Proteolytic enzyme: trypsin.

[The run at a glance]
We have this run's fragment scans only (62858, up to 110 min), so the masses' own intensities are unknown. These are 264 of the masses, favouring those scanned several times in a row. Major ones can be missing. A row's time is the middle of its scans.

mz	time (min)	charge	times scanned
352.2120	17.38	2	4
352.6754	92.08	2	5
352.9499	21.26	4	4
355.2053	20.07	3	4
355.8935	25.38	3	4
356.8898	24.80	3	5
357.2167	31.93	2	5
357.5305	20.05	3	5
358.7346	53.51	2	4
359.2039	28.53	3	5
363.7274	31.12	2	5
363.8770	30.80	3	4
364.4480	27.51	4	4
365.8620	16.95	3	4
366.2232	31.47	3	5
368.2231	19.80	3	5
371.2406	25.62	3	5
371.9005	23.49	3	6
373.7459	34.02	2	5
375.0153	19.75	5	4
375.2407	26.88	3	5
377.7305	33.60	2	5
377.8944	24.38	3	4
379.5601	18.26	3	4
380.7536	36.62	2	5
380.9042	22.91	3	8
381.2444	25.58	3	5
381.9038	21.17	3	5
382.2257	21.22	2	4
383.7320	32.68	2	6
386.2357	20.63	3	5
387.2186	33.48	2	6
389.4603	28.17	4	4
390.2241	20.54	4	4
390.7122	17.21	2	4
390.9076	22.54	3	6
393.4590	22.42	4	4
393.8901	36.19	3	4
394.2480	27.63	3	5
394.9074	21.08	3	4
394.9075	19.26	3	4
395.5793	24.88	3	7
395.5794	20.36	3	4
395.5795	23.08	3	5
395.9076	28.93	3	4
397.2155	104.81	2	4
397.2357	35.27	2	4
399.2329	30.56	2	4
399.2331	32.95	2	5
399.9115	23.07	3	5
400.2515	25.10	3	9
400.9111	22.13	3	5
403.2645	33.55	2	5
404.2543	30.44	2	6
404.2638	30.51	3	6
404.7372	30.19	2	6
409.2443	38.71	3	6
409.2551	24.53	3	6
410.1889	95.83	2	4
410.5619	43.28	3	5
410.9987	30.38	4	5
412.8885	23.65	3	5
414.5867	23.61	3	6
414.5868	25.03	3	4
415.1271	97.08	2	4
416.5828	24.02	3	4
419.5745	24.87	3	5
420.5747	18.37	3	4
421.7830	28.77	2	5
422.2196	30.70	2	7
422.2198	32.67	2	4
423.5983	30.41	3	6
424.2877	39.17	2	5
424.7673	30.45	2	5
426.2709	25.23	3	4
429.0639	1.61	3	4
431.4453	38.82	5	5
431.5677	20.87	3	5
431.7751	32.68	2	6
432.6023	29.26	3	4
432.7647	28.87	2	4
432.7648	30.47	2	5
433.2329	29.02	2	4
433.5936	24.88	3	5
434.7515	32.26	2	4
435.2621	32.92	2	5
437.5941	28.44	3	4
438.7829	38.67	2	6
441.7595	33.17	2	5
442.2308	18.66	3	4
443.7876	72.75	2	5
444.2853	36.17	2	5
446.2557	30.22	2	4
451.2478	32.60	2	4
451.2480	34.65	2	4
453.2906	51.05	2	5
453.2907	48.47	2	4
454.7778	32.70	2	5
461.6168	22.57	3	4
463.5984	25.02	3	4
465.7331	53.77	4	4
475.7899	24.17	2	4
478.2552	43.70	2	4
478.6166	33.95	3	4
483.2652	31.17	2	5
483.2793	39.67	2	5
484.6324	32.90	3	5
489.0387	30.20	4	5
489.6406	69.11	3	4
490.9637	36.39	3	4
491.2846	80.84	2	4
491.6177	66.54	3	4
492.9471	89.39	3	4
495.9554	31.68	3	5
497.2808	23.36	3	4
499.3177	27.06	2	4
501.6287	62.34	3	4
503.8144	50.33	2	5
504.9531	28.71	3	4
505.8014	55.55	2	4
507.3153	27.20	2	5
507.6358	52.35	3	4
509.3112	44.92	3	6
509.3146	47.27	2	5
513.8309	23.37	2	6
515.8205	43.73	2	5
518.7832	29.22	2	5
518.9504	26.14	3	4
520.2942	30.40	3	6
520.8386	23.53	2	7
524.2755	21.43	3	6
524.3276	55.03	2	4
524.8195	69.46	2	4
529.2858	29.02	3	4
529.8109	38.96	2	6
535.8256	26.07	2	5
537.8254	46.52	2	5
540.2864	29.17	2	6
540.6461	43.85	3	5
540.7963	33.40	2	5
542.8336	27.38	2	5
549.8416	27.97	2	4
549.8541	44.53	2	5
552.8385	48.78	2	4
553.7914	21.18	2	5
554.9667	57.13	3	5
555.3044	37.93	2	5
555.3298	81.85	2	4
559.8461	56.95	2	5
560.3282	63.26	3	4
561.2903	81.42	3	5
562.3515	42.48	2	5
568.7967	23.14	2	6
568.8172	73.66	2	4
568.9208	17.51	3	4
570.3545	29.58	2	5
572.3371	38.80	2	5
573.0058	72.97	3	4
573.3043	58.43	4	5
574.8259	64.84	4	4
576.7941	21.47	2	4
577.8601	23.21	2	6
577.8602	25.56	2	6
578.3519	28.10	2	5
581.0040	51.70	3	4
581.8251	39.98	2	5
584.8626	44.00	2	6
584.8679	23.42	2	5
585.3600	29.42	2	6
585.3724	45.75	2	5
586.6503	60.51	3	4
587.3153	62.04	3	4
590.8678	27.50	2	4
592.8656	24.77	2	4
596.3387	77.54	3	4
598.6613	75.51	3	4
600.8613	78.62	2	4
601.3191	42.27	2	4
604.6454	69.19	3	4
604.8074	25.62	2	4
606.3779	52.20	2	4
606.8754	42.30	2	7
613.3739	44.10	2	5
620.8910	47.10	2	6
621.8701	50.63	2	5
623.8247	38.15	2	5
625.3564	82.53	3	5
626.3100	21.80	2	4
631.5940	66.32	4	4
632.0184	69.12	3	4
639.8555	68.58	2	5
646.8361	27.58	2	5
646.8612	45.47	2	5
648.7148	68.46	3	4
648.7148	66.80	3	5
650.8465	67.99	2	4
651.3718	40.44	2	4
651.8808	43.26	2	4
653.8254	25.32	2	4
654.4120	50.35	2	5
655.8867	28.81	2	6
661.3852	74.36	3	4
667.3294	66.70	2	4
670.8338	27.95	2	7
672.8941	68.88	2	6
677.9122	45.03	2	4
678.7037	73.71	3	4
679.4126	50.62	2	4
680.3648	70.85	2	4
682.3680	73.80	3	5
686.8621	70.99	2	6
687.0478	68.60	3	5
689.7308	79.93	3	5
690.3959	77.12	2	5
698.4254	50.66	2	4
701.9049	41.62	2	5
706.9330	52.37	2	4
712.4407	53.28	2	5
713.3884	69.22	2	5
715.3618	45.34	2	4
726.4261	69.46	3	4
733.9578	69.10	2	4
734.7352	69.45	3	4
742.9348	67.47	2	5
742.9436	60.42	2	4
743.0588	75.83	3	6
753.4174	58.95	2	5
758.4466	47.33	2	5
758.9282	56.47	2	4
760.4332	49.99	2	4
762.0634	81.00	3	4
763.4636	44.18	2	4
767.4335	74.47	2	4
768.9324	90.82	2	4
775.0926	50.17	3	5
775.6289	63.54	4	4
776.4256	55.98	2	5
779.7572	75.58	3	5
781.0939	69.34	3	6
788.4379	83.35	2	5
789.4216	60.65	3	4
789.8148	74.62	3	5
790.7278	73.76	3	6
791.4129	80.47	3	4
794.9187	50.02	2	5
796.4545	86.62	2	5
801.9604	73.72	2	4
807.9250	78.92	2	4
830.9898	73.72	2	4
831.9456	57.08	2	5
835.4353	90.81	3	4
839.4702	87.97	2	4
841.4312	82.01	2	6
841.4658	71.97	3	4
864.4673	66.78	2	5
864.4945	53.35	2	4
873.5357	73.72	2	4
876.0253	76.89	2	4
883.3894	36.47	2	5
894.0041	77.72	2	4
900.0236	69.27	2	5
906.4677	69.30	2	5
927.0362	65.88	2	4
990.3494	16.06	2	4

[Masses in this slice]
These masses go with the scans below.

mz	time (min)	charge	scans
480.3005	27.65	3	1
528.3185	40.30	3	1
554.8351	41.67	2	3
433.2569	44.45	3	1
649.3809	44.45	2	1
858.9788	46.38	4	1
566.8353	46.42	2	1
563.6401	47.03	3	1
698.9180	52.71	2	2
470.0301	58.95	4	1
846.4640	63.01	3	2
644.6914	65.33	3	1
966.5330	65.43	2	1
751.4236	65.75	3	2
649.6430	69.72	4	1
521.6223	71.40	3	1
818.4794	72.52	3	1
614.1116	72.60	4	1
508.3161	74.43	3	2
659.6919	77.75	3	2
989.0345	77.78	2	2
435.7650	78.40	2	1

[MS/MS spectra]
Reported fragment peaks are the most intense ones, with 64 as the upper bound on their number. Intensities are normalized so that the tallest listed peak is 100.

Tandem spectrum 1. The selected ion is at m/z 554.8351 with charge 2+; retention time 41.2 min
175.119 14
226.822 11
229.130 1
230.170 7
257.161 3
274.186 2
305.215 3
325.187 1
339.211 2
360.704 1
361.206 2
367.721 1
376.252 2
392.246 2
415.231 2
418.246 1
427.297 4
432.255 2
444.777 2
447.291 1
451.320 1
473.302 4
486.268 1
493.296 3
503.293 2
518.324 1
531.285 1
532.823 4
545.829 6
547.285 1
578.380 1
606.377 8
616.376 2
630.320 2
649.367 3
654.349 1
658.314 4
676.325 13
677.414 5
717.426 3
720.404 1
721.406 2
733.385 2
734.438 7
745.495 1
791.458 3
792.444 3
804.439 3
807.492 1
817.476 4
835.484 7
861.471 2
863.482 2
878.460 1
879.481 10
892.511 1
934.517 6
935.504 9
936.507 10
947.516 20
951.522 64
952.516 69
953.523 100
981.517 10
What it could be: {"(+304.21)-STLAGTVR": "99%"}
Annotated peaks:
175.119 14 y1
226.822 11 ?
229.130 1 ?
230.170 7 ?
257.161 3 y2-NH3
274.186 2 y2
305.215 3 whole tag
325.187 1 ?
339.211 2 ?
360.704 1 ?
361.206 2 ?
367.721 1 ?
376.252 2 ?
392.246 2 b1
415.231 2 y4-NH3
418.246 1 ?
427.297 4 ?
432.255 2 y4
444.777 2 ?
447.291 1 ?
451.320 1 ?
473.302 4 ?
486.268 1 y5-NH3
493.296 3 b2
503.293 2 y5
518.324 1 ?
531.285 1 ?
532.823 4 ?
545.829 6 parent-H2O^2
547.285 1 ?
578.380 1 a3
606.377 8 b3
616.376 2 y6
630.320 2 ?
649.367 3 ?
654.349 1 ?
658.314 4 ?
676.325 13 ?
677.414 5 b4
717.426 3 y7
720.404 1 ?
721.406 2 ?
733.385 2 ?
734.438 7 b5
745.495 1 ?
791.458 3 ?
792.444 3 ?
804.439 3 ?
807.492 1 a6
817.476 4 b6-H2O
835.484 7 b6
861.471 2 ?
863.482 2 ?
878.460 1 ?
879.481 10 ?
892.511 1 ?
934.517 6 ?
935.504 9 ?
936.507 10 ?
947.516 20 ?
951.522 64 ?
952.516 69 ?
953.523 100 ?
981.517 10 ?

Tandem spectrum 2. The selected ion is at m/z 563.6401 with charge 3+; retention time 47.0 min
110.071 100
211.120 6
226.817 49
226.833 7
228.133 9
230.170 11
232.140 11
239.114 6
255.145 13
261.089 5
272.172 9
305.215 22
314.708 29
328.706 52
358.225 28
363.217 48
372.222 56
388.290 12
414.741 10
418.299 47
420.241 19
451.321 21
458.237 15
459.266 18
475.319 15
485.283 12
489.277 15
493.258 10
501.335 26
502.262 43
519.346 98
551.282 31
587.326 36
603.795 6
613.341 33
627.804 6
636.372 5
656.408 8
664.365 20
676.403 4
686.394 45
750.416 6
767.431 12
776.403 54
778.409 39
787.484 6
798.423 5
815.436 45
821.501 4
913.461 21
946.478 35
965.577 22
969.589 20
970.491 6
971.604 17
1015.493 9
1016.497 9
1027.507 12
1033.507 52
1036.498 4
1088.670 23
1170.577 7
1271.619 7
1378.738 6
What it could be: {"(+304.21)-LTHSMEVQQVGR": "99%"}
Annotated peaks:
110.071 100 immonium H
211.120 6 TH-CO internal
226.817 49 ?
226.833 7 ?
228.133 9 VQ internal
230.170 11 ?
232.140 11 y2
239.114 6 TH internal
255.145 13 ?
261.089 5 ME internal
272.172 9 ?
305.215 22 whole tag
314.708 29 ?
328.706 52 b3^2
358.225 28 ?
363.217 48 b4-H2O^2
372.222 56 b4^2
388.290 12 ?
414.741 10 ?
418.299 47 b1
420.241 19 ?
451.321 21 ?
458.237 15 ?
459.266 18 y4
475.319 15 ?
485.283 12 ?
489.277 15 ?
493.258 10 b6-H2O^2
501.335 26 b2-H2O
502.262 43 b6^2
519.346 98 b2
551.282 31 ?
587.326 36 y5
603.795 6 ?
613.341 33 ?
627.804 6 y11-NH3^2
636.372 5 ?
656.408 8 b3
664.365 20 ?
676.403 4 ?
686.394 45 y6
750.416 6 ?
767.431 12 ?
776.403 54 ?
778.409 39 ?
787.484 6 ?
798.423 5 ?
815.436 45 y7
821.501 4 ?
913.461 21 ?
946.478 35 y8
965.577 22 ?
969.589 20 ?
970.491 6 ?
971.604 17 ?
1015.493 9 y9-H2O
1016.497 9 y9-H2O 13C
1027.507 12 ?
1033.507 52 y9
1036.498 4 ?
1088.670 23 ?
1170.577 7 y10
1271.619 7 y11
1378.738 6 ?

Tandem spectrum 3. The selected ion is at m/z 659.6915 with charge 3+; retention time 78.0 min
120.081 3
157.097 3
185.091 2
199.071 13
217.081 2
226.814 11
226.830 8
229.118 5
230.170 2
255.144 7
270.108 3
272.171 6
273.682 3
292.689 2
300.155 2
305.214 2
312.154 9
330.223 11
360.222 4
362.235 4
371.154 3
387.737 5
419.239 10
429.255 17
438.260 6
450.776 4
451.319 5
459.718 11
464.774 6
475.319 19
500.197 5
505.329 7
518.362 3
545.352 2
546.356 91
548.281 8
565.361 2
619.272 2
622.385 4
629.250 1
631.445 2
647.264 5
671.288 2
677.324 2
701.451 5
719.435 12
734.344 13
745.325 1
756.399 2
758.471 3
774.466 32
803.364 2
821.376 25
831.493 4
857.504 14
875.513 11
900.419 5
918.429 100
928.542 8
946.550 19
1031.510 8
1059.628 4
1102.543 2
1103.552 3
What it could be: {"(+304.21)-GLAIDTALPSGEEFPR": "99%"}
Annotated peaks:
120.081 3 immonium F
157.097 3 PS-CO internal
185.091 2 PS internal
199.071 13 DT-H2O internal
217.081 2 DT internal
226.814 11 ?
226.830 8 ?
229.118 5 ID internal
230.170 2 ?
255.144 7 y2-NH3
270.108 3 ?
272.171 6 y2
273.682 3 ?
292.689 2 ?
300.155 2 AID internal
305.214 2 whole tag
312.154 9 ?
330.223 11 ?
360.222 4 ?
362.235 4 b1
371.154 3 PSGE internal
387.737 5 ?
419.239 10 y3
429.255 17 ?
438.260 6 ?
450.776 4 ?
451.319 5 ?
459.718 11 y8^2
464.774 6 ?
475.319 19 b2
500.197 5 PSGEE internal
505.329 7 ?
518.362 3 a3
545.352 2 ?
546.356 91 b3
548.281 8 y4
565.361 2 ?
619.272 2 ?
622.385 4 ?
629.250 1 ?
631.445 2 ?
647.264 5 PSGEEF internal
671.288 2 ?
677.324 2 y5
701.451 5 ?
719.435 12 ?
734.344 13 y6
745.325 1 ?
756.399 2 ?
758.471 3 ?
774.466 32 b5
803.364 2 y7-H2O
821.376 25 y7
831.493 4 ?
857.504 14 b6-H2O
875.513 11 b6
900.419 5 y8-H2O
918.429 100 y8
928.542 8 b7-H2O
946.550 19 b7
1031.510 8 y9
1059.628 4 b8
1102.543 2 y10
1103.552 3 y10 13C
Probably co-isolated: (+304.21)-VTPVGTPVTEEDFLQPGNK(+304.21)/4 at m/z 659.87, with y1 451.319, b2 505.329, y2 565.361, y3 622.385, b4 701.451, y4 719.435, b5 758.471

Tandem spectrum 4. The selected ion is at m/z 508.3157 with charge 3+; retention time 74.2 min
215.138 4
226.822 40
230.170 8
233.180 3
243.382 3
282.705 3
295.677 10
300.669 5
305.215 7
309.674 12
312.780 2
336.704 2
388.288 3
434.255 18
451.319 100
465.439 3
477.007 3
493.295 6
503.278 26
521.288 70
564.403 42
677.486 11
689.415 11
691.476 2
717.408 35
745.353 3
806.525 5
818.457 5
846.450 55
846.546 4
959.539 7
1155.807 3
What it could be: {"(+304.21)-ESPVELLK(+304.21)": "99%"}
Annotated peaks:
215.138 4 ?
226.822 40 ?
230.170 8 ?
233.180 3 ?
243.382 3 ?
282.705 3 y2^2
295.677 10 ?
300.669 5 ?
305.215 7 whole tag
309.674 12 ?
312.780 2 ?
336.704 2 ?
388.288 3 ?
434.255 18 b1
451.319 100 y1
465.439 3 ?
477.007 3 ?
493.295 6 a2
503.278 26 b2-H2O
521.288 70 b2
564.403 42 y2
677.486 11 y3
689.415 11 a4
691.476 2 ?
717.408 35 b4
745.353 3 ?
806.525 5 y4
818.457 5 a5
846.450 55 b5
846.546 4 ?
959.539 7 b6
1155.807 3 ?

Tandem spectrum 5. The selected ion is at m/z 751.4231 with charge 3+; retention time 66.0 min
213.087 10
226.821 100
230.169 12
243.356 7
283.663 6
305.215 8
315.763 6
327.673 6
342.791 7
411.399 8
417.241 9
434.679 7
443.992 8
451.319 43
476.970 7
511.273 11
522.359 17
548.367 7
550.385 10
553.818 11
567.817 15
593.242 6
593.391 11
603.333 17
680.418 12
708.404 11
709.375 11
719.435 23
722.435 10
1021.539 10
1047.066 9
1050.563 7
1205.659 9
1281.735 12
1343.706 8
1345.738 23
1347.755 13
What it could be: {"(+304.21)-RGSVEMGIAPDLEAAK(+304.21)": "99%"}
Annotated peaks:
213.087 10 ?
226.821 100 ?
230.169 12 ?
243.356 7 ?
283.663 6 ?
305.215 8 whole tag
315.763 6 ?
327.673 6 ?
342.791 7 ?
411.399 8 ?
417.241 9 b5^2
434.679 7 ?
443.992 8 ?
451.319 43 y1
476.970 7 ?
511.273 11 b7^2
522.359 17 y2
548.367 7 ?
550.385 10 ?
553.818 11 ?
567.817 15 b8^2
593.242 6 ?
593.391 11 y3
603.333 17 b9^2
680.418 12 ?
708.404 11 ?
709.375 11 b11^2
719.435 23 ?
722.435 10 y4
1021.539 10 b7
1047.066 9 ?
1050.563 7 ?
1205.659 9 b9
1281.735 12 ?
1343.706 8 ?
1345.738 23 ?
1347.755 13 ?

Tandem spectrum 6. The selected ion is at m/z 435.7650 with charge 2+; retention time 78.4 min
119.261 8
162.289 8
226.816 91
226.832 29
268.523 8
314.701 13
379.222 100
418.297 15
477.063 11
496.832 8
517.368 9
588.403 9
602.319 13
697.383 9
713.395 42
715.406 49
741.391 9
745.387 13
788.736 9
What it could be: no reliable match

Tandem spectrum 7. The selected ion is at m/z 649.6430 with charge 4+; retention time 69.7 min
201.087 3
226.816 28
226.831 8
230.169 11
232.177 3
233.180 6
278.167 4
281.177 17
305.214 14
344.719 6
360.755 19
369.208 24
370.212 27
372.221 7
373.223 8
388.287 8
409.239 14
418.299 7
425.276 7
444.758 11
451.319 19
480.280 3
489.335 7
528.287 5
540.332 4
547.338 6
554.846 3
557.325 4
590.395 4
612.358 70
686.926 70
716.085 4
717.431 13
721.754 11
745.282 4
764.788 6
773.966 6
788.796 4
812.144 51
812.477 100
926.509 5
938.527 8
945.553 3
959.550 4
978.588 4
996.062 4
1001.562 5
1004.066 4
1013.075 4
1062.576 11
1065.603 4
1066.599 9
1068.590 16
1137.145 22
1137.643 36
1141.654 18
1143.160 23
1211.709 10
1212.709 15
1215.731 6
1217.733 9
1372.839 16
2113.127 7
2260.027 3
What it could be: {"(+304.21)-LEEK(+304.21)DPLLAEEIRK(+304.21)": "99%"}
Annotated peaks:
201.087 3 ?
226.816 28 ?
226.831 8 ?
230.169 11 ?
232.177 3 ?
233.180 6 ?
278.167 4 ?
281.177 17 ?
305.214 14 whole tag
344.719 6 ?
360.755 19 y3^2
369.208 24 ?
370.212 27 ?
372.221 7 ?
373.223 8 ?
388.287 8 ?
409.239 14 ?
418.299 7 b1
425.276 7 y4^2
444.758 11 ?
451.319 19 y1
480.280 3 ?
489.335 7 ?
528.287 5 ?
540.332 4 ?
547.338 6 b2
554.846 3 b4^2
557.325 4 ?
590.395 4 y2-NH3
612.358 70 b5^2
686.926 70 y9^2
716.085 4 ?
717.431 13 b7^2
721.754 11 ?
745.282 4 ?
764.788 6 ?
773.966 6 b8^2
788.796 4 ?
812.144 51 ?
812.477 100 ?
926.509 5 ?
938.527 8 b11^2
945.553 3 ?
959.550 4 ?
978.588 4 y5
996.062 4 ?
1001.562 5 ?
1004.066 4 ?
1013.075 4 ?
1062.576 11 ?
1065.603 4 ?
1066.599 9 ?
1068.590 16 ?
1137.145 22 ?
1137.643 36 ?
1141.654 18 ?
1143.160 23 ?
1211.709 10 ?
1212.709 15 ?
1215.731 6 ?
1217.733 9 ?
1372.839 16 y9
2113.127 7 ?
2260.027 3 ?

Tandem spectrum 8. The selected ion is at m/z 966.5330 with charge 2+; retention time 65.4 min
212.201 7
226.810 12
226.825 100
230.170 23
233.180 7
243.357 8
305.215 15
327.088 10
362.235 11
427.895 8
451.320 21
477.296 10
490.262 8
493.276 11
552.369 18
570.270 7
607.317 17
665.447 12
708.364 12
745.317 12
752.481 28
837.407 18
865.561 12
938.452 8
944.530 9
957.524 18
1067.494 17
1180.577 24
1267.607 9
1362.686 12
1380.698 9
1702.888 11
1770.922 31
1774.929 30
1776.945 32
What it could be: {"(+304.21)-GMNTEETLSLTK(+304.21)": "98%"}
Annotated peaks:
212.201 7 ?
226.810 12 ?
226.825 100 ?
230.170 23 ?
233.180 7 ?
243.357 8 ?
305.215 15 whole tag
327.088 10 ?
362.235 11 b1
427.895 8 ?
451.320 21 y1
477.296 10 ?
490.262 8 ?
493.276 11 b2
552.369 18 y2
570.270 7 ?
607.317 17 b3
665.447 12 y3
708.364 12 b4
745.317 12 ?
752.481 28 y4
837.407 18 b5
865.561 12 y5
938.452 8 ?
944.530 9 ?
957.524 18 parent-H2O^2
1067.494 17 b7
1180.577 24 b8
1267.607 9 b9
1362.686 12 b10-H2O
1380.698 9 b10
1702.888 11 ?
1770.922 31 ?
1774.929 30 ?
1776.945 32 ?

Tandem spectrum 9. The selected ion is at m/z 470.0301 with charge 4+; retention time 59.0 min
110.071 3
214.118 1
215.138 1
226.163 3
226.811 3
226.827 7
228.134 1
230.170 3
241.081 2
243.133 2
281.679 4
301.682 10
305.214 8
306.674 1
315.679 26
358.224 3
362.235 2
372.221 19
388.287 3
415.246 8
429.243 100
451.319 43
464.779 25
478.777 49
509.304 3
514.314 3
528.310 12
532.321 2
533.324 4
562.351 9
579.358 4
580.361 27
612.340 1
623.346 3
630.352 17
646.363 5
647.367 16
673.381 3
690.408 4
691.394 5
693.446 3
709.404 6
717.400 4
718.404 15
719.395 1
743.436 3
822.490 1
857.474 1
What it could be: {"(+304.21)-TSHINVVLEEK(+304.21)": "99%"}
Annotated peaks:
110.071 3 immonium H
214.118 1 NV internal
215.138 1 LE-CO internal
226.163 3 y1^2
226.811 3 ?
226.827 7 ?
228.134 1 IN internal
230.170 3 ?
241.081 2 ?
243.133 2 LE internal
281.679 4 y2-H2O^2
301.682 10 ?
305.214 8 whole tag
306.674 1 b3-H2O^2
315.679 26 b3^2
358.224 3 ?
362.235 2 ?
372.221 19 b4^2
388.287 3 ?
415.246 8 ?
429.243 100 b5^2
451.319 43 y1
464.779 25 ?
478.777 49 b6^2
509.304 3 ?
514.314 3 ?
528.310 12 b7^2
532.321 2 ?
533.324 4 ?
562.351 9 y2-H2O
579.358 4 ?
580.361 27 y2
612.340 1 b3-H2O
623.346 3 ?
630.352 17 b3
646.363 5 ?
647.367 16 ?
673.381 3 ?
690.408 4 ?
691.394 5 y3-H2O
693.446 3 ?
709.404 6 y3
717.400 4 ?
718.404 15 ?
719.395 1 ?
743.436 3 b4
822.490 1 y4
857.474 1 b5

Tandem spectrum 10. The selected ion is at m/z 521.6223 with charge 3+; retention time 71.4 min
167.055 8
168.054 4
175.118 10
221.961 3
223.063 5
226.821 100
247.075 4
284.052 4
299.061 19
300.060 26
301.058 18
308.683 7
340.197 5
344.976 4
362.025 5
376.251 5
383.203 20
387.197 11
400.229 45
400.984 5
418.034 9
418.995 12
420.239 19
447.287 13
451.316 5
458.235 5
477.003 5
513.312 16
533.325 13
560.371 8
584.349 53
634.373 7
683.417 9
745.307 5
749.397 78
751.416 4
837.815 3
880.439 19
What it could be: {"(+304.21)-DLTDMVAIPQR": "99%"}
Annotated peaks:
167.055 8 ?
168.054 4 ?
175.118 10 y1
221.961 3 ?
223.063 5 ?
226.821 100 ?
247.075 4 DM internal
284.052 4 ?
299.061 19 ?
300.060 26 ?
301.058 18 ?
308.683 7 ?
340.197 5 ?
344.976 4 ?
362.025 5 ?
376.251 5 ?
383.203 20 y3-NH3
387.197 11 ?
400.229 45 y3
400.984 5 ?
418.034 9 ?
418.995 12 ?
420.239 19 b1
447.287 13 ?
451.316 5 ?
458.235 5 ?
477.003 5 ?
513.312 16 y4
533.325 13 b2
560.371 8 ?
584.349 53 y5
634.373 7 b3
683.417 9 y6
745.307 5 ?
749.397 78 b4
751.416 4 ?
837.815 3 ?
880.439 19 b5

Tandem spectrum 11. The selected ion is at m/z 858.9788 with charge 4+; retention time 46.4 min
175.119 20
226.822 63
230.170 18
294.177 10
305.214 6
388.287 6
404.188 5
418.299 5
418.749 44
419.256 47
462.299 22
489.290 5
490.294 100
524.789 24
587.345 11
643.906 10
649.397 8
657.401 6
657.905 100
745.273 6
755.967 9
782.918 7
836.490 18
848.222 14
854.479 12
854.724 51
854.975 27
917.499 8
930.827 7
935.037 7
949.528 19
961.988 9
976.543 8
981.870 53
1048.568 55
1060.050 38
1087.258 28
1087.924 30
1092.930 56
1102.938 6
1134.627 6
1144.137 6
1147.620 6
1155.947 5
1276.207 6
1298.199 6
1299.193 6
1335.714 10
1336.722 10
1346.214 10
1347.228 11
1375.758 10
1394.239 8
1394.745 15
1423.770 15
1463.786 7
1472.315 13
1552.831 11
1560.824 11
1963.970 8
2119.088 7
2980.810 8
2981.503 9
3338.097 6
What it could be: {"(+304.21)-NAPPPTK(+304.21)PVETQTQSTVPDK(+304.21)NDR": "99%"}
Annotated peaks:
175.119 20 y1
226.822 63 ?
230.170 18 ?
294.177 10 ?
305.214 6 whole tag
388.287 6 ?
404.188 5 y3
418.299 5 ?
418.749 44 y4^2
419.256 47 b1
462.299 22 a2
489.290 5 ?
490.294 100 b2
524.789 24 y6^2
587.345 11 b3
643.906 10 ?
649.397 8 b7-NH3^2
657.401 6 ?
657.905 100 b7^2
745.273 6 ?
755.967 9 b9^2
782.918 7 y11^2
836.490 18 y4
848.222 14 ?
854.479 12 parent-H2O^4
854.724 51 parent-NH3^4
854.975 27 parent-NH3^4 13C
917.499 8 ?
930.827 7 ?
935.037 7 b12^2
949.528 19 y20^3
961.988 9 y14^2
976.543 8 ?
981.870 53 y21^3
1048.568 55 y6
1060.050 38 y16^2
1087.258 28 ?
1087.924 30 ?
1092.930 56 ?
1102.938 6 ?
1134.627 6 b16-H2O^2
1144.137 6 ?
1147.620 6 ?
1155.947 5 ?
1276.207 6 y17^2
1298.199 6 ?
1299.193 6 b19^2
1335.714 10 y9
1336.722 10 y9 13C
1346.214 10 ?
1347.228 11 ?
1375.758 10 ?
1394.239 8 ?
1394.745 15 ?
1423.770 15 y20^2
1463.786 7 y10
1472.315 13 y21^2
1552.831 11 ?
1560.824 11 ?
1963.970 8 ?
2119.088 7 y16
2980.810 8 ?
2981.503 9 ?
3338.097 6 ?

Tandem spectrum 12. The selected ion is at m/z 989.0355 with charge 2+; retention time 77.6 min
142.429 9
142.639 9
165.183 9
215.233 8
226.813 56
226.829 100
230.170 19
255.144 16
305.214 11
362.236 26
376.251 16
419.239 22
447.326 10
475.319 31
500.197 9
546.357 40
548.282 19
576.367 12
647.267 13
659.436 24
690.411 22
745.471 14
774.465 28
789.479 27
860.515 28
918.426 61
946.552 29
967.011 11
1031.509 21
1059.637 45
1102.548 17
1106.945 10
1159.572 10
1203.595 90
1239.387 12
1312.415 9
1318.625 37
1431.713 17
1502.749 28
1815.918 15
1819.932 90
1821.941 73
The same neutral mass as scan 3, in a different charge state and at about the same time. The peaks in common include scan 3's b5, b7, b8, y3, y4, y8, y9 and y10.
What it could be: {"(+304.21)-GLAIDTALPSGEEFPR": "99%"}
Annotated peaks:
142.429 9 ?
142.639 9 ?
165.183 9 ?
215.233 8 ?
226.813 56 ?
226.829 100 ?
230.170 19 ?
255.144 16 y2-NH3
305.214 11 whole tag
362.236 26 b1
376.251 16 ?
419.239 22 y3
447.326 10 a2
475.319 31 b2
500.197 9 PSGEE internal
546.357 40 b3
548.282 19 y4
576.367 12 ?
647.267 13 PSGEEF internal
659.436 24 b4
690.411 22 ?
745.471 14 ?
774.465 28 b5
789.479 27 ?
860.515 28 ?
918.426 61 y8
946.552 29 b7
967.011 11 ?
1031.509 21 y9
1059.637 45 b8
1102.548 17 y10
1106.945 10 ?
1159.572 10 ?
1203.595 90 y11
1239.387 12 ?
1312.415 9 ?
1318.625 37 y12
1431.713 17 y13
1502.749 28 y14
1815.918 15 ?
1819.932 90 ?
1821.941 73 ?

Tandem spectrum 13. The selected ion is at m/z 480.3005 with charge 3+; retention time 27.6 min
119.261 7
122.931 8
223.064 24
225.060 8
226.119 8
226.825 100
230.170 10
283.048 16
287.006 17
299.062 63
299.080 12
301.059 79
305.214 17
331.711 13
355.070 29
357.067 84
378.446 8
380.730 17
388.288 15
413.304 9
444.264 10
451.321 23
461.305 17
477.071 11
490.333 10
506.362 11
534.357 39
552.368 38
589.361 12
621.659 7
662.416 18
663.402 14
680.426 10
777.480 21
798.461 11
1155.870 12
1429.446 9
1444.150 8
What it could be: {"TK(+304.21)QPQTK(+304.21)": "99%"}
Annotated peaks:
119.261 7 ?
122.931 8 ?
223.064 24 ?
225.060 8 ?
226.119 8 ?
226.825 100 ?
230.170 10 ?
283.048 16 ?
287.006 17 ?
299.062 63 ?
299.080 12 ?
301.059 79 ?
305.214 17 whole tag
331.711 13 b3^2
355.070 29 ?
357.067 84 ?
378.446 8 ?
380.730 17 y4-NH3^2
388.288 15 ?
413.304 9 ?
444.264 10 b5^2
451.321 23 y1
461.305 17 ?
477.071 11 ?
490.333 10 ?
506.362 11 a2
534.357 39 b2
552.368 38 y2
589.361 12 ?
621.659 7 ?
662.416 18 b3
663.402 14 y3-NH3
680.426 10 y3
777.480 21 y4
798.461 11 ?
1155.870 12 ?
1429.446 9 ?
1444.150 8 ?

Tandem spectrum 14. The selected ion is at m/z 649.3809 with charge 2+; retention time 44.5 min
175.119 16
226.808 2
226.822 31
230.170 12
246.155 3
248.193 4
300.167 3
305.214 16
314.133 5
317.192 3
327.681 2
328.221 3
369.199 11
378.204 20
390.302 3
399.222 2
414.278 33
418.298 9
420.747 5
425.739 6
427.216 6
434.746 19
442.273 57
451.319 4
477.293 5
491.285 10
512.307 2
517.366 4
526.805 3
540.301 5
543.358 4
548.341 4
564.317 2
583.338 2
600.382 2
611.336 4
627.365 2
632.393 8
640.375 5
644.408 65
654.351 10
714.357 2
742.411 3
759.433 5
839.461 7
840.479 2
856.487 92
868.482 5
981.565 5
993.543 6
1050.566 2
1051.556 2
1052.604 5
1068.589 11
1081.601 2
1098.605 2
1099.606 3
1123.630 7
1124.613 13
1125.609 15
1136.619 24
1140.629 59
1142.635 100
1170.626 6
What it could be: {"(+304.21)-HPDTLLAAR": "99%"}
Annotated peaks:
175.119 16 y1
226.808 2 ?
226.822 31 ?
230.170 12 ?
246.155 3 y2
248.193 4 ?
300.167 3 y3-NH3
305.214 16 whole tag
314.133 5 PDT internal
317.192 3 y3
327.681 2 ?
328.221 3 TLL internal
369.199 11 b4-H2O^2
378.204 20 b4^2
390.302 3 ?
399.222 2 ?
414.278 33 a1
418.298 9 ?
420.747 5 ?
425.739 6 b5-H2O^2
427.216 6 PDTL internal
434.746 19 b5^2
442.273 57 b1
451.319 4 ?
477.293 5 ?
491.285 10 b6^2
512.307 2 ?
517.366 4 ?
526.805 3 b7^2
540.301 5 PDTLL internal
543.358 4 y5
548.341 4 ?
564.317 2 ?
583.338 2 ?
600.382 2 ?
611.336 4 PDTLLA internal
627.365 2 ?
632.393 8 ?
640.375 5 parent-H2O^2
644.408 65 y6
654.351 10 b3
714.357 2 ?
742.411 3 y7-NH3
759.433 5 y7
839.461 7 y8-NH3
840.479 2 ?
856.487 92 y8
868.482 5 b5
981.565 5 b6
993.543 6 ?
1050.566 2 ?
1051.556 2 ?
1052.604 5 b7
1068.589 11 ?
1081.601 2 ?
1098.605 2 ?
1099.606 3 ?
1123.630 7 b8
1124.613 13 ?
1125.609 15 ?
1136.619 24 ?
1140.629 59 ?
1142.635 100 ?
1170.626 6 ?

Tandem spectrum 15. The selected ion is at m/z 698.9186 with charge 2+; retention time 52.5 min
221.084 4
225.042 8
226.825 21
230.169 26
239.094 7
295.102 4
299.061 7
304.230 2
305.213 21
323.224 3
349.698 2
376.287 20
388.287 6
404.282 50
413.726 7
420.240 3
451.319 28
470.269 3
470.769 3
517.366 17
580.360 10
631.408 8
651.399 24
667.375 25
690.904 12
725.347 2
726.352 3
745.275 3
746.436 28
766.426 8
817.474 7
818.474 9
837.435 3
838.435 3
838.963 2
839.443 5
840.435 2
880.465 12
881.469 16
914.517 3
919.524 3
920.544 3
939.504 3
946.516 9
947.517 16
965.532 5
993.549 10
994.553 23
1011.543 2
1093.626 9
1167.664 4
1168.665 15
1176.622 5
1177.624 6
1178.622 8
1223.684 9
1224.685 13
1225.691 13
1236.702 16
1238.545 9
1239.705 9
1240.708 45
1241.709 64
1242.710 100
What it could be: {"(+304.21)-VLNDAEK(+304.21)": "99%"}
Annotated peaks:
221.084 4 ?
225.042 8 ?
226.825 21 ?
230.169 26 ?
239.094 7 ?
295.102 4 ?
299.061 7 ?
304.230 2 ?
305.213 21 whole tag
323.224 3 ?
349.698 2 ?
376.287 20 a1
388.287 6 ?
404.282 50 b1
413.726 7 ?
420.240 3 ?
451.319 28 y1
470.269 3 ?
470.769 3 ?
517.366 17 b2
580.360 10 y2
631.408 8 b3
651.399 24 y3
667.375 25 ?
690.904 12 ?
725.347 2 ?
726.352 3 ?
745.275 3 ?
746.436 28 b4
766.426 8 y4
817.474 7 b5
818.474 9 ?
837.435 3 ?
838.435 3 ?
838.963 2 ?
839.443 5 ?
840.435 2 ?
880.465 12 y5
881.469 16 ?
914.517 3 ?
919.524 3 ?
920.544 3 ?
939.504 3 ?
946.516 9 b6
947.517 16 ?
965.532 5 ?
993.549 10 y6
994.553 23 ?
1011.543 2 ?
1093.626 9 ?
1167.664 4 ?
1168.665 15 ?
1176.622 5 ?
1177.624 6 ?
1178.622 8 ?
1223.684 9 ?
1224.685 13 ?
1225.691 13 ?
1236.702 16 ?
1238.545 9 ?
1239.705 9 ?
1240.708 45 ?
1241.709 64 ?
1242.710 100 ?

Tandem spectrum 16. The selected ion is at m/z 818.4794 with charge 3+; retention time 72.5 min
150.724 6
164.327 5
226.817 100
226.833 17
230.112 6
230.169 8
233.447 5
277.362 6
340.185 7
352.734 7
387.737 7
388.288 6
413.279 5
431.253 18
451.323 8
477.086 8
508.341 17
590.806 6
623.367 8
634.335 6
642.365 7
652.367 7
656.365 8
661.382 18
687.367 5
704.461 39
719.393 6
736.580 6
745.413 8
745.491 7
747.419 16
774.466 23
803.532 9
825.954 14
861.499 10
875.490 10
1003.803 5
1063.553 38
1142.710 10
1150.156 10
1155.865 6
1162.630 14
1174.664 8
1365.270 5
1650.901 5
What it could be: {"GLDVK(+304.21)DLEHPIEVPVGK(+304.21)": "90%"}
Annotated peaks:
150.724 6 ?
164.327 5 ?
226.817 100 ?
226.833 17 ?
230.112 6 ?
230.169 8 ?
233.447 5 ?
277.362 6 ?
340.185 7 PIE internal
352.734 7 y4^2
387.737 7 ?
388.288 6 ?
413.279 5 ?
431.253 18 ?
451.323 8 y1
477.086 8 ?
508.341 17 y2
590.806 6 ?
623.367 8 ?
634.335 6 ?
642.365 7 ?
652.367 7 ?
656.365 8 b9^2
661.382 18 ?
687.367 5 ?
704.461 39 y4
719.393 6 ?
736.580 6 ?
745.413 8 ?
745.491 7 ?
747.419 16 ?
774.466 23 ?
803.532 9 y5
825.954 14 b12^2
861.499 10 ?
875.490 10 b13^2
1003.803 5 ?
1063.553 38 ?
1142.710 10 y8
1150.156 10 ?
1155.865 6 ?
1162.630 14 ?
1174.664 8 b8
1365.270 5 ?
1650.901 5 b12

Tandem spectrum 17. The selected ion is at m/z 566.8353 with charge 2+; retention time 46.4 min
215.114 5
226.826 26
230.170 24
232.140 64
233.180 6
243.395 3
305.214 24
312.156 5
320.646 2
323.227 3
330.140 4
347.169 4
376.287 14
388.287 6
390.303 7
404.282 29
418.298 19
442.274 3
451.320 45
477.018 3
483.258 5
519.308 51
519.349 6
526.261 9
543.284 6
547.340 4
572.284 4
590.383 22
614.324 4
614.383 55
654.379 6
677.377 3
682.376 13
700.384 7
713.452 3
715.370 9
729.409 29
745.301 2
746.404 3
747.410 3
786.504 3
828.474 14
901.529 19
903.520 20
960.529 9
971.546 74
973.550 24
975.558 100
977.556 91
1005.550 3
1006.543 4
What it could be: {"(+304.21)-ITAPVDGR": "99%"}
Annotated peaks:
215.114 5 y2-NH3
226.826 26 ?
230.170 24 ?
232.140 64 y2
233.180 6 ?
243.395 3 ?
305.214 24 whole tag
312.156 5 ?
320.646 2 ?
323.227 3 ?
330.140 4 y3-NH3
347.169 4 y3
376.287 14 ?
388.287 6 ?
390.303 7 a1
404.282 29 ?
418.298 19 b1
442.274 3 ?
451.320 45 ?
477.018 3 ?
483.258 5 ?
519.308 51 ?
519.349 6 b2
526.261 9 y5-NH3
543.284 6 y5
547.340 4 ?
572.284 4 ?
590.383 22 b3
614.324 4 y6
614.383 55 ?
654.379 6 ?
677.377 3 ?
682.376 13 ?
700.384 7 ?
713.452 3 ?
715.370 9 y7
729.409 29 ?
745.301 2 ?
746.404 3 ?
747.410 3 ?
786.504 3 b5
828.474 14 ?
901.529 19 b6
903.520 20 ?
960.529 9 ?
971.546 74 ?
973.550 24 ?
975.558 100 ?
977.556 91 ?
1005.550 3 ?
1006.543 4 ?

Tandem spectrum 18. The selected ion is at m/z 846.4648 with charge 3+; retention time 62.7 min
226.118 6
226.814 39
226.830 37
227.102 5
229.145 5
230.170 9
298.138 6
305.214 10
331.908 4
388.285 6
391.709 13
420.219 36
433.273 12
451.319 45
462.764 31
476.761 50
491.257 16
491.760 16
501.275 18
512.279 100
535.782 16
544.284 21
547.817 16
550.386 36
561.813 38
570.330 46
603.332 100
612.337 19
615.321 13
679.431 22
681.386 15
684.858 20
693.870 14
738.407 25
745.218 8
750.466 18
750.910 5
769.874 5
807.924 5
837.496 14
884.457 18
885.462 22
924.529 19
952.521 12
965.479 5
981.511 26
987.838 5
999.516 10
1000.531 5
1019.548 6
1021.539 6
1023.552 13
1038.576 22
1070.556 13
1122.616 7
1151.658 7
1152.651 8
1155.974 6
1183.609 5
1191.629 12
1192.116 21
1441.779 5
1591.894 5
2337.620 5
What it could be: {"(+304.21)-QHPDGIAVTYINSSAEVK(+304.21)": "99%"}
Annotated peaks:
226.118 6 ?
226.814 39 ?
226.830 37 ?
227.102 5 ?
229.145 5 ?
230.170 9 ?
298.138 6 ?
305.214 10 whole tag
331.908 4 ?
388.285 6 ?
391.709 13 b4^2
420.219 36 b5^2
433.273 12 b1
451.319 45 y1
462.764 31 y6^2
476.761 50 b6^2
491.257 16 ?
491.760 16 ?
501.275 18 ?
512.279 100 b7^2
535.782 16 ?
544.284 21 ?
547.817 16 ?
550.386 36 y2
561.813 38 b8^2
570.330 46 b2
603.332 100 b9-H2O^2
612.337 19 b9^2
615.321 13 ?
679.431 22 y3
681.386 15 ?
684.858 20 b10-H2O^2
693.870 14 b10^2
738.407 25 ?
745.218 8 ?
750.466 18 y4
750.910 5 ?
769.874 5 ?
807.924 5 ?
837.496 14 y5
884.457 18 ?
885.462 22 b14-H2O^2
924.529 19 y6
952.521 12 b6
965.479 5 ?
981.511 26 ?
987.838 5 ?
999.516 10 ?
1000.531 5 ?
1019.548 6 ?
1021.539 6 y7-NH3
1023.552 13 b7
1038.576 22 y7
1070.556 13 ?
1122.616 7 b8
1151.658 7 y8
1152.651 8 ?
1155.974 6 ?
1183.609 5 ?
1191.629 12 ?
1192.116 21 ?
1441.779 5 ?
1591.894 5 ?
2337.620 5 ?

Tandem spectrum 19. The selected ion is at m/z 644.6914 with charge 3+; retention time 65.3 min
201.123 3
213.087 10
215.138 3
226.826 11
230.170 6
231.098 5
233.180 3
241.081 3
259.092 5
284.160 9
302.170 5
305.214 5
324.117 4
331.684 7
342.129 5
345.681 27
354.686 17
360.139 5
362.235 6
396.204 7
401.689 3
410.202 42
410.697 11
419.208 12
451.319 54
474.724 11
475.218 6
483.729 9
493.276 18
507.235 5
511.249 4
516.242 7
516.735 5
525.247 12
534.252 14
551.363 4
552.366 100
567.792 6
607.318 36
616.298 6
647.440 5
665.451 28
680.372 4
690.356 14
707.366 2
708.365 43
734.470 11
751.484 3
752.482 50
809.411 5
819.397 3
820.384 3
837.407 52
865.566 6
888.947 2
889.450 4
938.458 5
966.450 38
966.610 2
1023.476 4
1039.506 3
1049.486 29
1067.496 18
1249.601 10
The same neutral mass as scan 8, at another charge and at about the same time. Shared peaks include that scan's b4, b5, b7, y1, y2, y3, y4 and y5.
What it could be: {"(+304.21)-GMNTEETLSLTK(+304.21)": "99%"}
Annotated peaks:
201.123 3 LS internal
213.087 10 TE-H2O internal
215.138 3 TL internal
226.826 11 ?
230.170 6 ?
231.098 5 TE internal
233.180 3 ?
241.081 3 EE-H2O internal
259.092 5 EE internal
284.160 9 TLS-H2O internal
302.170 5 TLS internal
305.214 5 whole tag
324.117 4 ?
331.684 7 ?
342.129 5 TEE-H2O internal
345.681 27 ?
354.686 17 ?
360.139 5 TEE internal
362.235 6 b1
396.204 7 ?
401.689 3 ?
410.202 42 ?
410.697 11 ?
419.208 12 ?
451.319 54 y1
474.724 11 ?
475.218 6 ?
483.729 9 ?
493.276 18 b2
507.235 5 ?
511.249 4 ?
516.242 7 ?
516.735 5 ?
525.247 12 ?
534.252 14 ?
551.363 4 ?
552.366 100 y2
567.792 6 ?
607.318 36 b3
616.298 6 ?
647.440 5 y3-H2O
665.451 28 y3
680.372 4 a4
690.356 14 b4-H2O
707.366 2 ?
708.365 43 b4
734.470 11 y4-H2O
751.484 3 ?
752.482 50 y4
809.411 5 a5
819.397 3 b5-H2O
820.384 3 b5-NH3
837.407 52 b5
865.566 6 y5
888.947 2 ?
889.450 4 ?
938.458 5 a6
966.450 38 b6
966.610 2 y6
1023.476 4 ?
1039.506 3 a7
1049.486 29 b7-H2O
1067.496 18 b7
1249.601 10 b9-H2O

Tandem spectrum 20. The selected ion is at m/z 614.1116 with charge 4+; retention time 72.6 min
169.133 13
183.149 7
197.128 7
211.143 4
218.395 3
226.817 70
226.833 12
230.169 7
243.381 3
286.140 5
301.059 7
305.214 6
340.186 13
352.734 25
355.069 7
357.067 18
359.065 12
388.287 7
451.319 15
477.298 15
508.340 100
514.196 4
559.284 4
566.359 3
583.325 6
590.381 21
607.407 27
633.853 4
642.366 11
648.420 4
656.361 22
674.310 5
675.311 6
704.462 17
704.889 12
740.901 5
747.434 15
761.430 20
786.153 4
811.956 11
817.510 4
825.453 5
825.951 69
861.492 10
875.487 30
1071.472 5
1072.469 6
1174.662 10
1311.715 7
The same neutral mass as scan 16, in a different charge state and at about the same time. Shared peaks include that scan's b8, b9^2, b12^2, b13^2, y1, y2, y4 and y4^2.
What it could be: {"GLDVK(+304.21)DLEHPIEVPVGK(+304.21)": "99%"}
Annotated peaks:
169.133 13 VP-CO internal
183.149 7 PI-CO internal
197.128 7 VP internal
211.143 4 PI internal
218.395 3 ?
226.817 70 ?
226.833 12 ?
230.169 7 ?
243.381 3 ?
286.140 5 b3
301.059 7 ?
305.214 6 whole tag
340.186 13 PIE internal
352.734 25 y4^2
355.069 7 ?
357.067 18 ?
359.065 12 ?
388.287 7 ?
451.319 15 y1
477.298 15 ?
508.340 100 y2
514.196 4 ?
559.284 4 ?
566.359 3 ?
583.325 6 ?
590.381 21 y3-NH3
607.407 27 y3
633.853 4 ?
642.366 11 ?
648.420 4 ?
656.361 22 b9^2
674.310 5 ?
675.311 6 ?
704.462 17 y4
704.889 12 b10^2
740.901 5 ?
747.434 15 ?
761.430 20 b11^2
786.153 4 ?
811.956 11 ?
817.510 4 b5
825.453 5 ?
825.951 69 b12^2
861.492 10 ?
875.487 30 b13^2
1071.472 5 ?
1072.469 6 ?
1174.662 10 b8
1311.715 7 b9

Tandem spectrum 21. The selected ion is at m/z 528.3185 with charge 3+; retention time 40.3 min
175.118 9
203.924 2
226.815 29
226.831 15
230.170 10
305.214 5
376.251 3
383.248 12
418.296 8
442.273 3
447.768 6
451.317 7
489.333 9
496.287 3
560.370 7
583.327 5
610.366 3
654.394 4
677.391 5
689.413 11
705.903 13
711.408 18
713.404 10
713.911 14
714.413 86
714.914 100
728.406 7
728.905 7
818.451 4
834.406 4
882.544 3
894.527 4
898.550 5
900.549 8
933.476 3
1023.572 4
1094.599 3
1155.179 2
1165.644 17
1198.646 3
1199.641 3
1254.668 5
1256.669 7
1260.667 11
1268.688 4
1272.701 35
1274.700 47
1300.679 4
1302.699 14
What it could be: {"(+304.21)-IAAEEGK(+304.21)TR": "99%"}
Annotated peaks:
175.118 9 y1
203.924 2 ?
226.815 29 ?
226.831 15 ?
230.170 10 ?
305.214 5 whole tag
376.251 3 ?
383.248 12 y4^2
418.296 8 b1
442.273 3 ?
447.768 6 y5^2
451.317 7 ?
489.333 9 b2
496.287 3 ?
560.370 7 b3
583.327 5 y8^2
610.366 3 ?
654.394 4 b7^2
677.391 5 ?
689.413 11 b4
705.903 13 ?
711.408 18 ?
713.404 10 ?
713.911 14 ?
714.413 86 ?
714.914 100 ?
728.406 7 ?
728.905 7 ?
818.451 4 b5
834.406 4 ?
882.544 3 ?
894.527 4 y5
898.550 5 ?
900.549 8 ?
933.476 3 ?
1023.572 4 y6
1094.599 3 y7
1155.179 2 ?
1165.644 17 y8
1198.646 3 ?
1199.641 3 ?
1254.668 5 ?
1256.669 7 ?
1260.667 11 ?
1268.688 4 ?
1272.701 35 ?
1274.700 47 ?
1300.679 4 ?
1302.699 14 ?

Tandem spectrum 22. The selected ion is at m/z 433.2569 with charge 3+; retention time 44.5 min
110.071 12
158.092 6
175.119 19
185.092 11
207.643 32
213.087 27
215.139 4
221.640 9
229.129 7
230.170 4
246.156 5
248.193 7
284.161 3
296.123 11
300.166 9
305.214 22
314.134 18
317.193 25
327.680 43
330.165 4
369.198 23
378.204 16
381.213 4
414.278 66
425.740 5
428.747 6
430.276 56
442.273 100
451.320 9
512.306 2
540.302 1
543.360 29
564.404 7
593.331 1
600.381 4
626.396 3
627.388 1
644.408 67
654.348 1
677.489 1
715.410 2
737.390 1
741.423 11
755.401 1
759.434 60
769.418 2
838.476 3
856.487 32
The same neutral mass as scan 14, in a different charge state and at about the same time. The peaks in common include that scan's b4^2, y1, y2, y3, y5, y6, y7 and y8.
What it could be: {"(+304.21)-HPDTLLAAR": "99%"}
Annotated peaks:
110.071 12 immonium H
158.092 6 y1-NH3
175.119 19 y1
185.092 11 PD-CO internal
207.643 32 ?
213.087 27 PD internal
215.139 4 TL internal
221.640 9 b1^2
229.129 7 y2-NH3
230.170 4 ?
246.156 5 y2
248.193 7 ?
284.161 3 ?
296.123 11 PDT-H2O internal
300.166 9 y3-NH3
305.214 22 whole tag
314.134 18 PDT internal
317.193 25 y3
327.680 43 b3^2
330.165 4 DTL internal
369.198 23 b4-H2O^2
378.204 16 b4^2
381.213 4 ?
414.278 66 a1
425.740 5 b5-H2O^2
428.747 6 y8^2
430.276 56 y4
442.273 100 b1
451.320 9 ?
512.306 2 ?
540.302 1 PDTLL internal
543.360 29 y5
564.404 7 ?
593.331 1 ?
600.381 4 ?
626.396 3 y6-H2O
627.388 1 ?
644.408 67 y6
654.348 1 b3
677.489 1 ?
715.410 2 ?
737.390 1 b4-H2O
741.423 11 y7-H2O
755.401 1 b4
759.434 60 y7
769.418 2 ?
838.476 3 y8-H2O
856.487 32 y8

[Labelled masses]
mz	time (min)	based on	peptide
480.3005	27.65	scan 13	TK(+304.21)QPQTK(+304.21)
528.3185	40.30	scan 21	(+304.21)-IAAEEGK(+304.21)TR
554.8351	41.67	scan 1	(+304.21)-STLAGTVR
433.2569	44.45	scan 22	(+304.21)-HPDTLLAAR
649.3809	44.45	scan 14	(+304.21)-HPDTLLAAR
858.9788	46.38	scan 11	(+304.21)-NAPPPTK(+304.21)PVETQTQSTVPDK(+304.21)NDR
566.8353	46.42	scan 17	(+304.21)-ITAPVDGR
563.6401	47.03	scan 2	(+304.21)-LTHSMEVQQVGR
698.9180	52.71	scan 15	(+304.21)-VLNDAEK(+304.21)
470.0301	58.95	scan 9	(+304.21)-TSHINVVLEEK(+304.21)
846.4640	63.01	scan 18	(+304.21)-QHPDGIAVTYINSSAEVK(+304.21)
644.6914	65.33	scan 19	(+304.21)-GMNTEETLSLTK(+304.21)
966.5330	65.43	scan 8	(+304.21)-GMNTEETLSLTK(+304.21)
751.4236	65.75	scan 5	(+304.21)-RGSVEMGIAPDLEAAK(+304.21)
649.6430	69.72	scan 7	(+304.21)-LEEK(+304.21)DPLLAEEIRK(+304.21)
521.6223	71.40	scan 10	(+304.21)-DLTDMVAIPQR
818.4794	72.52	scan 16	GLDVK(+304.21)DLEHPIEVPVGK(+304.21)
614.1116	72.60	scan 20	GLDVK(+304.21)DLEHPIEVPVGK(+304.21)
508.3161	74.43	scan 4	(+304.21)-ESPVELLK(+304.21)
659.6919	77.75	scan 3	(+304.21)-GLAIDTALPSGEEFPR
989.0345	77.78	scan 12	(+304.21)-GLAIDTALPSGEEFPR
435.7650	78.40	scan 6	no label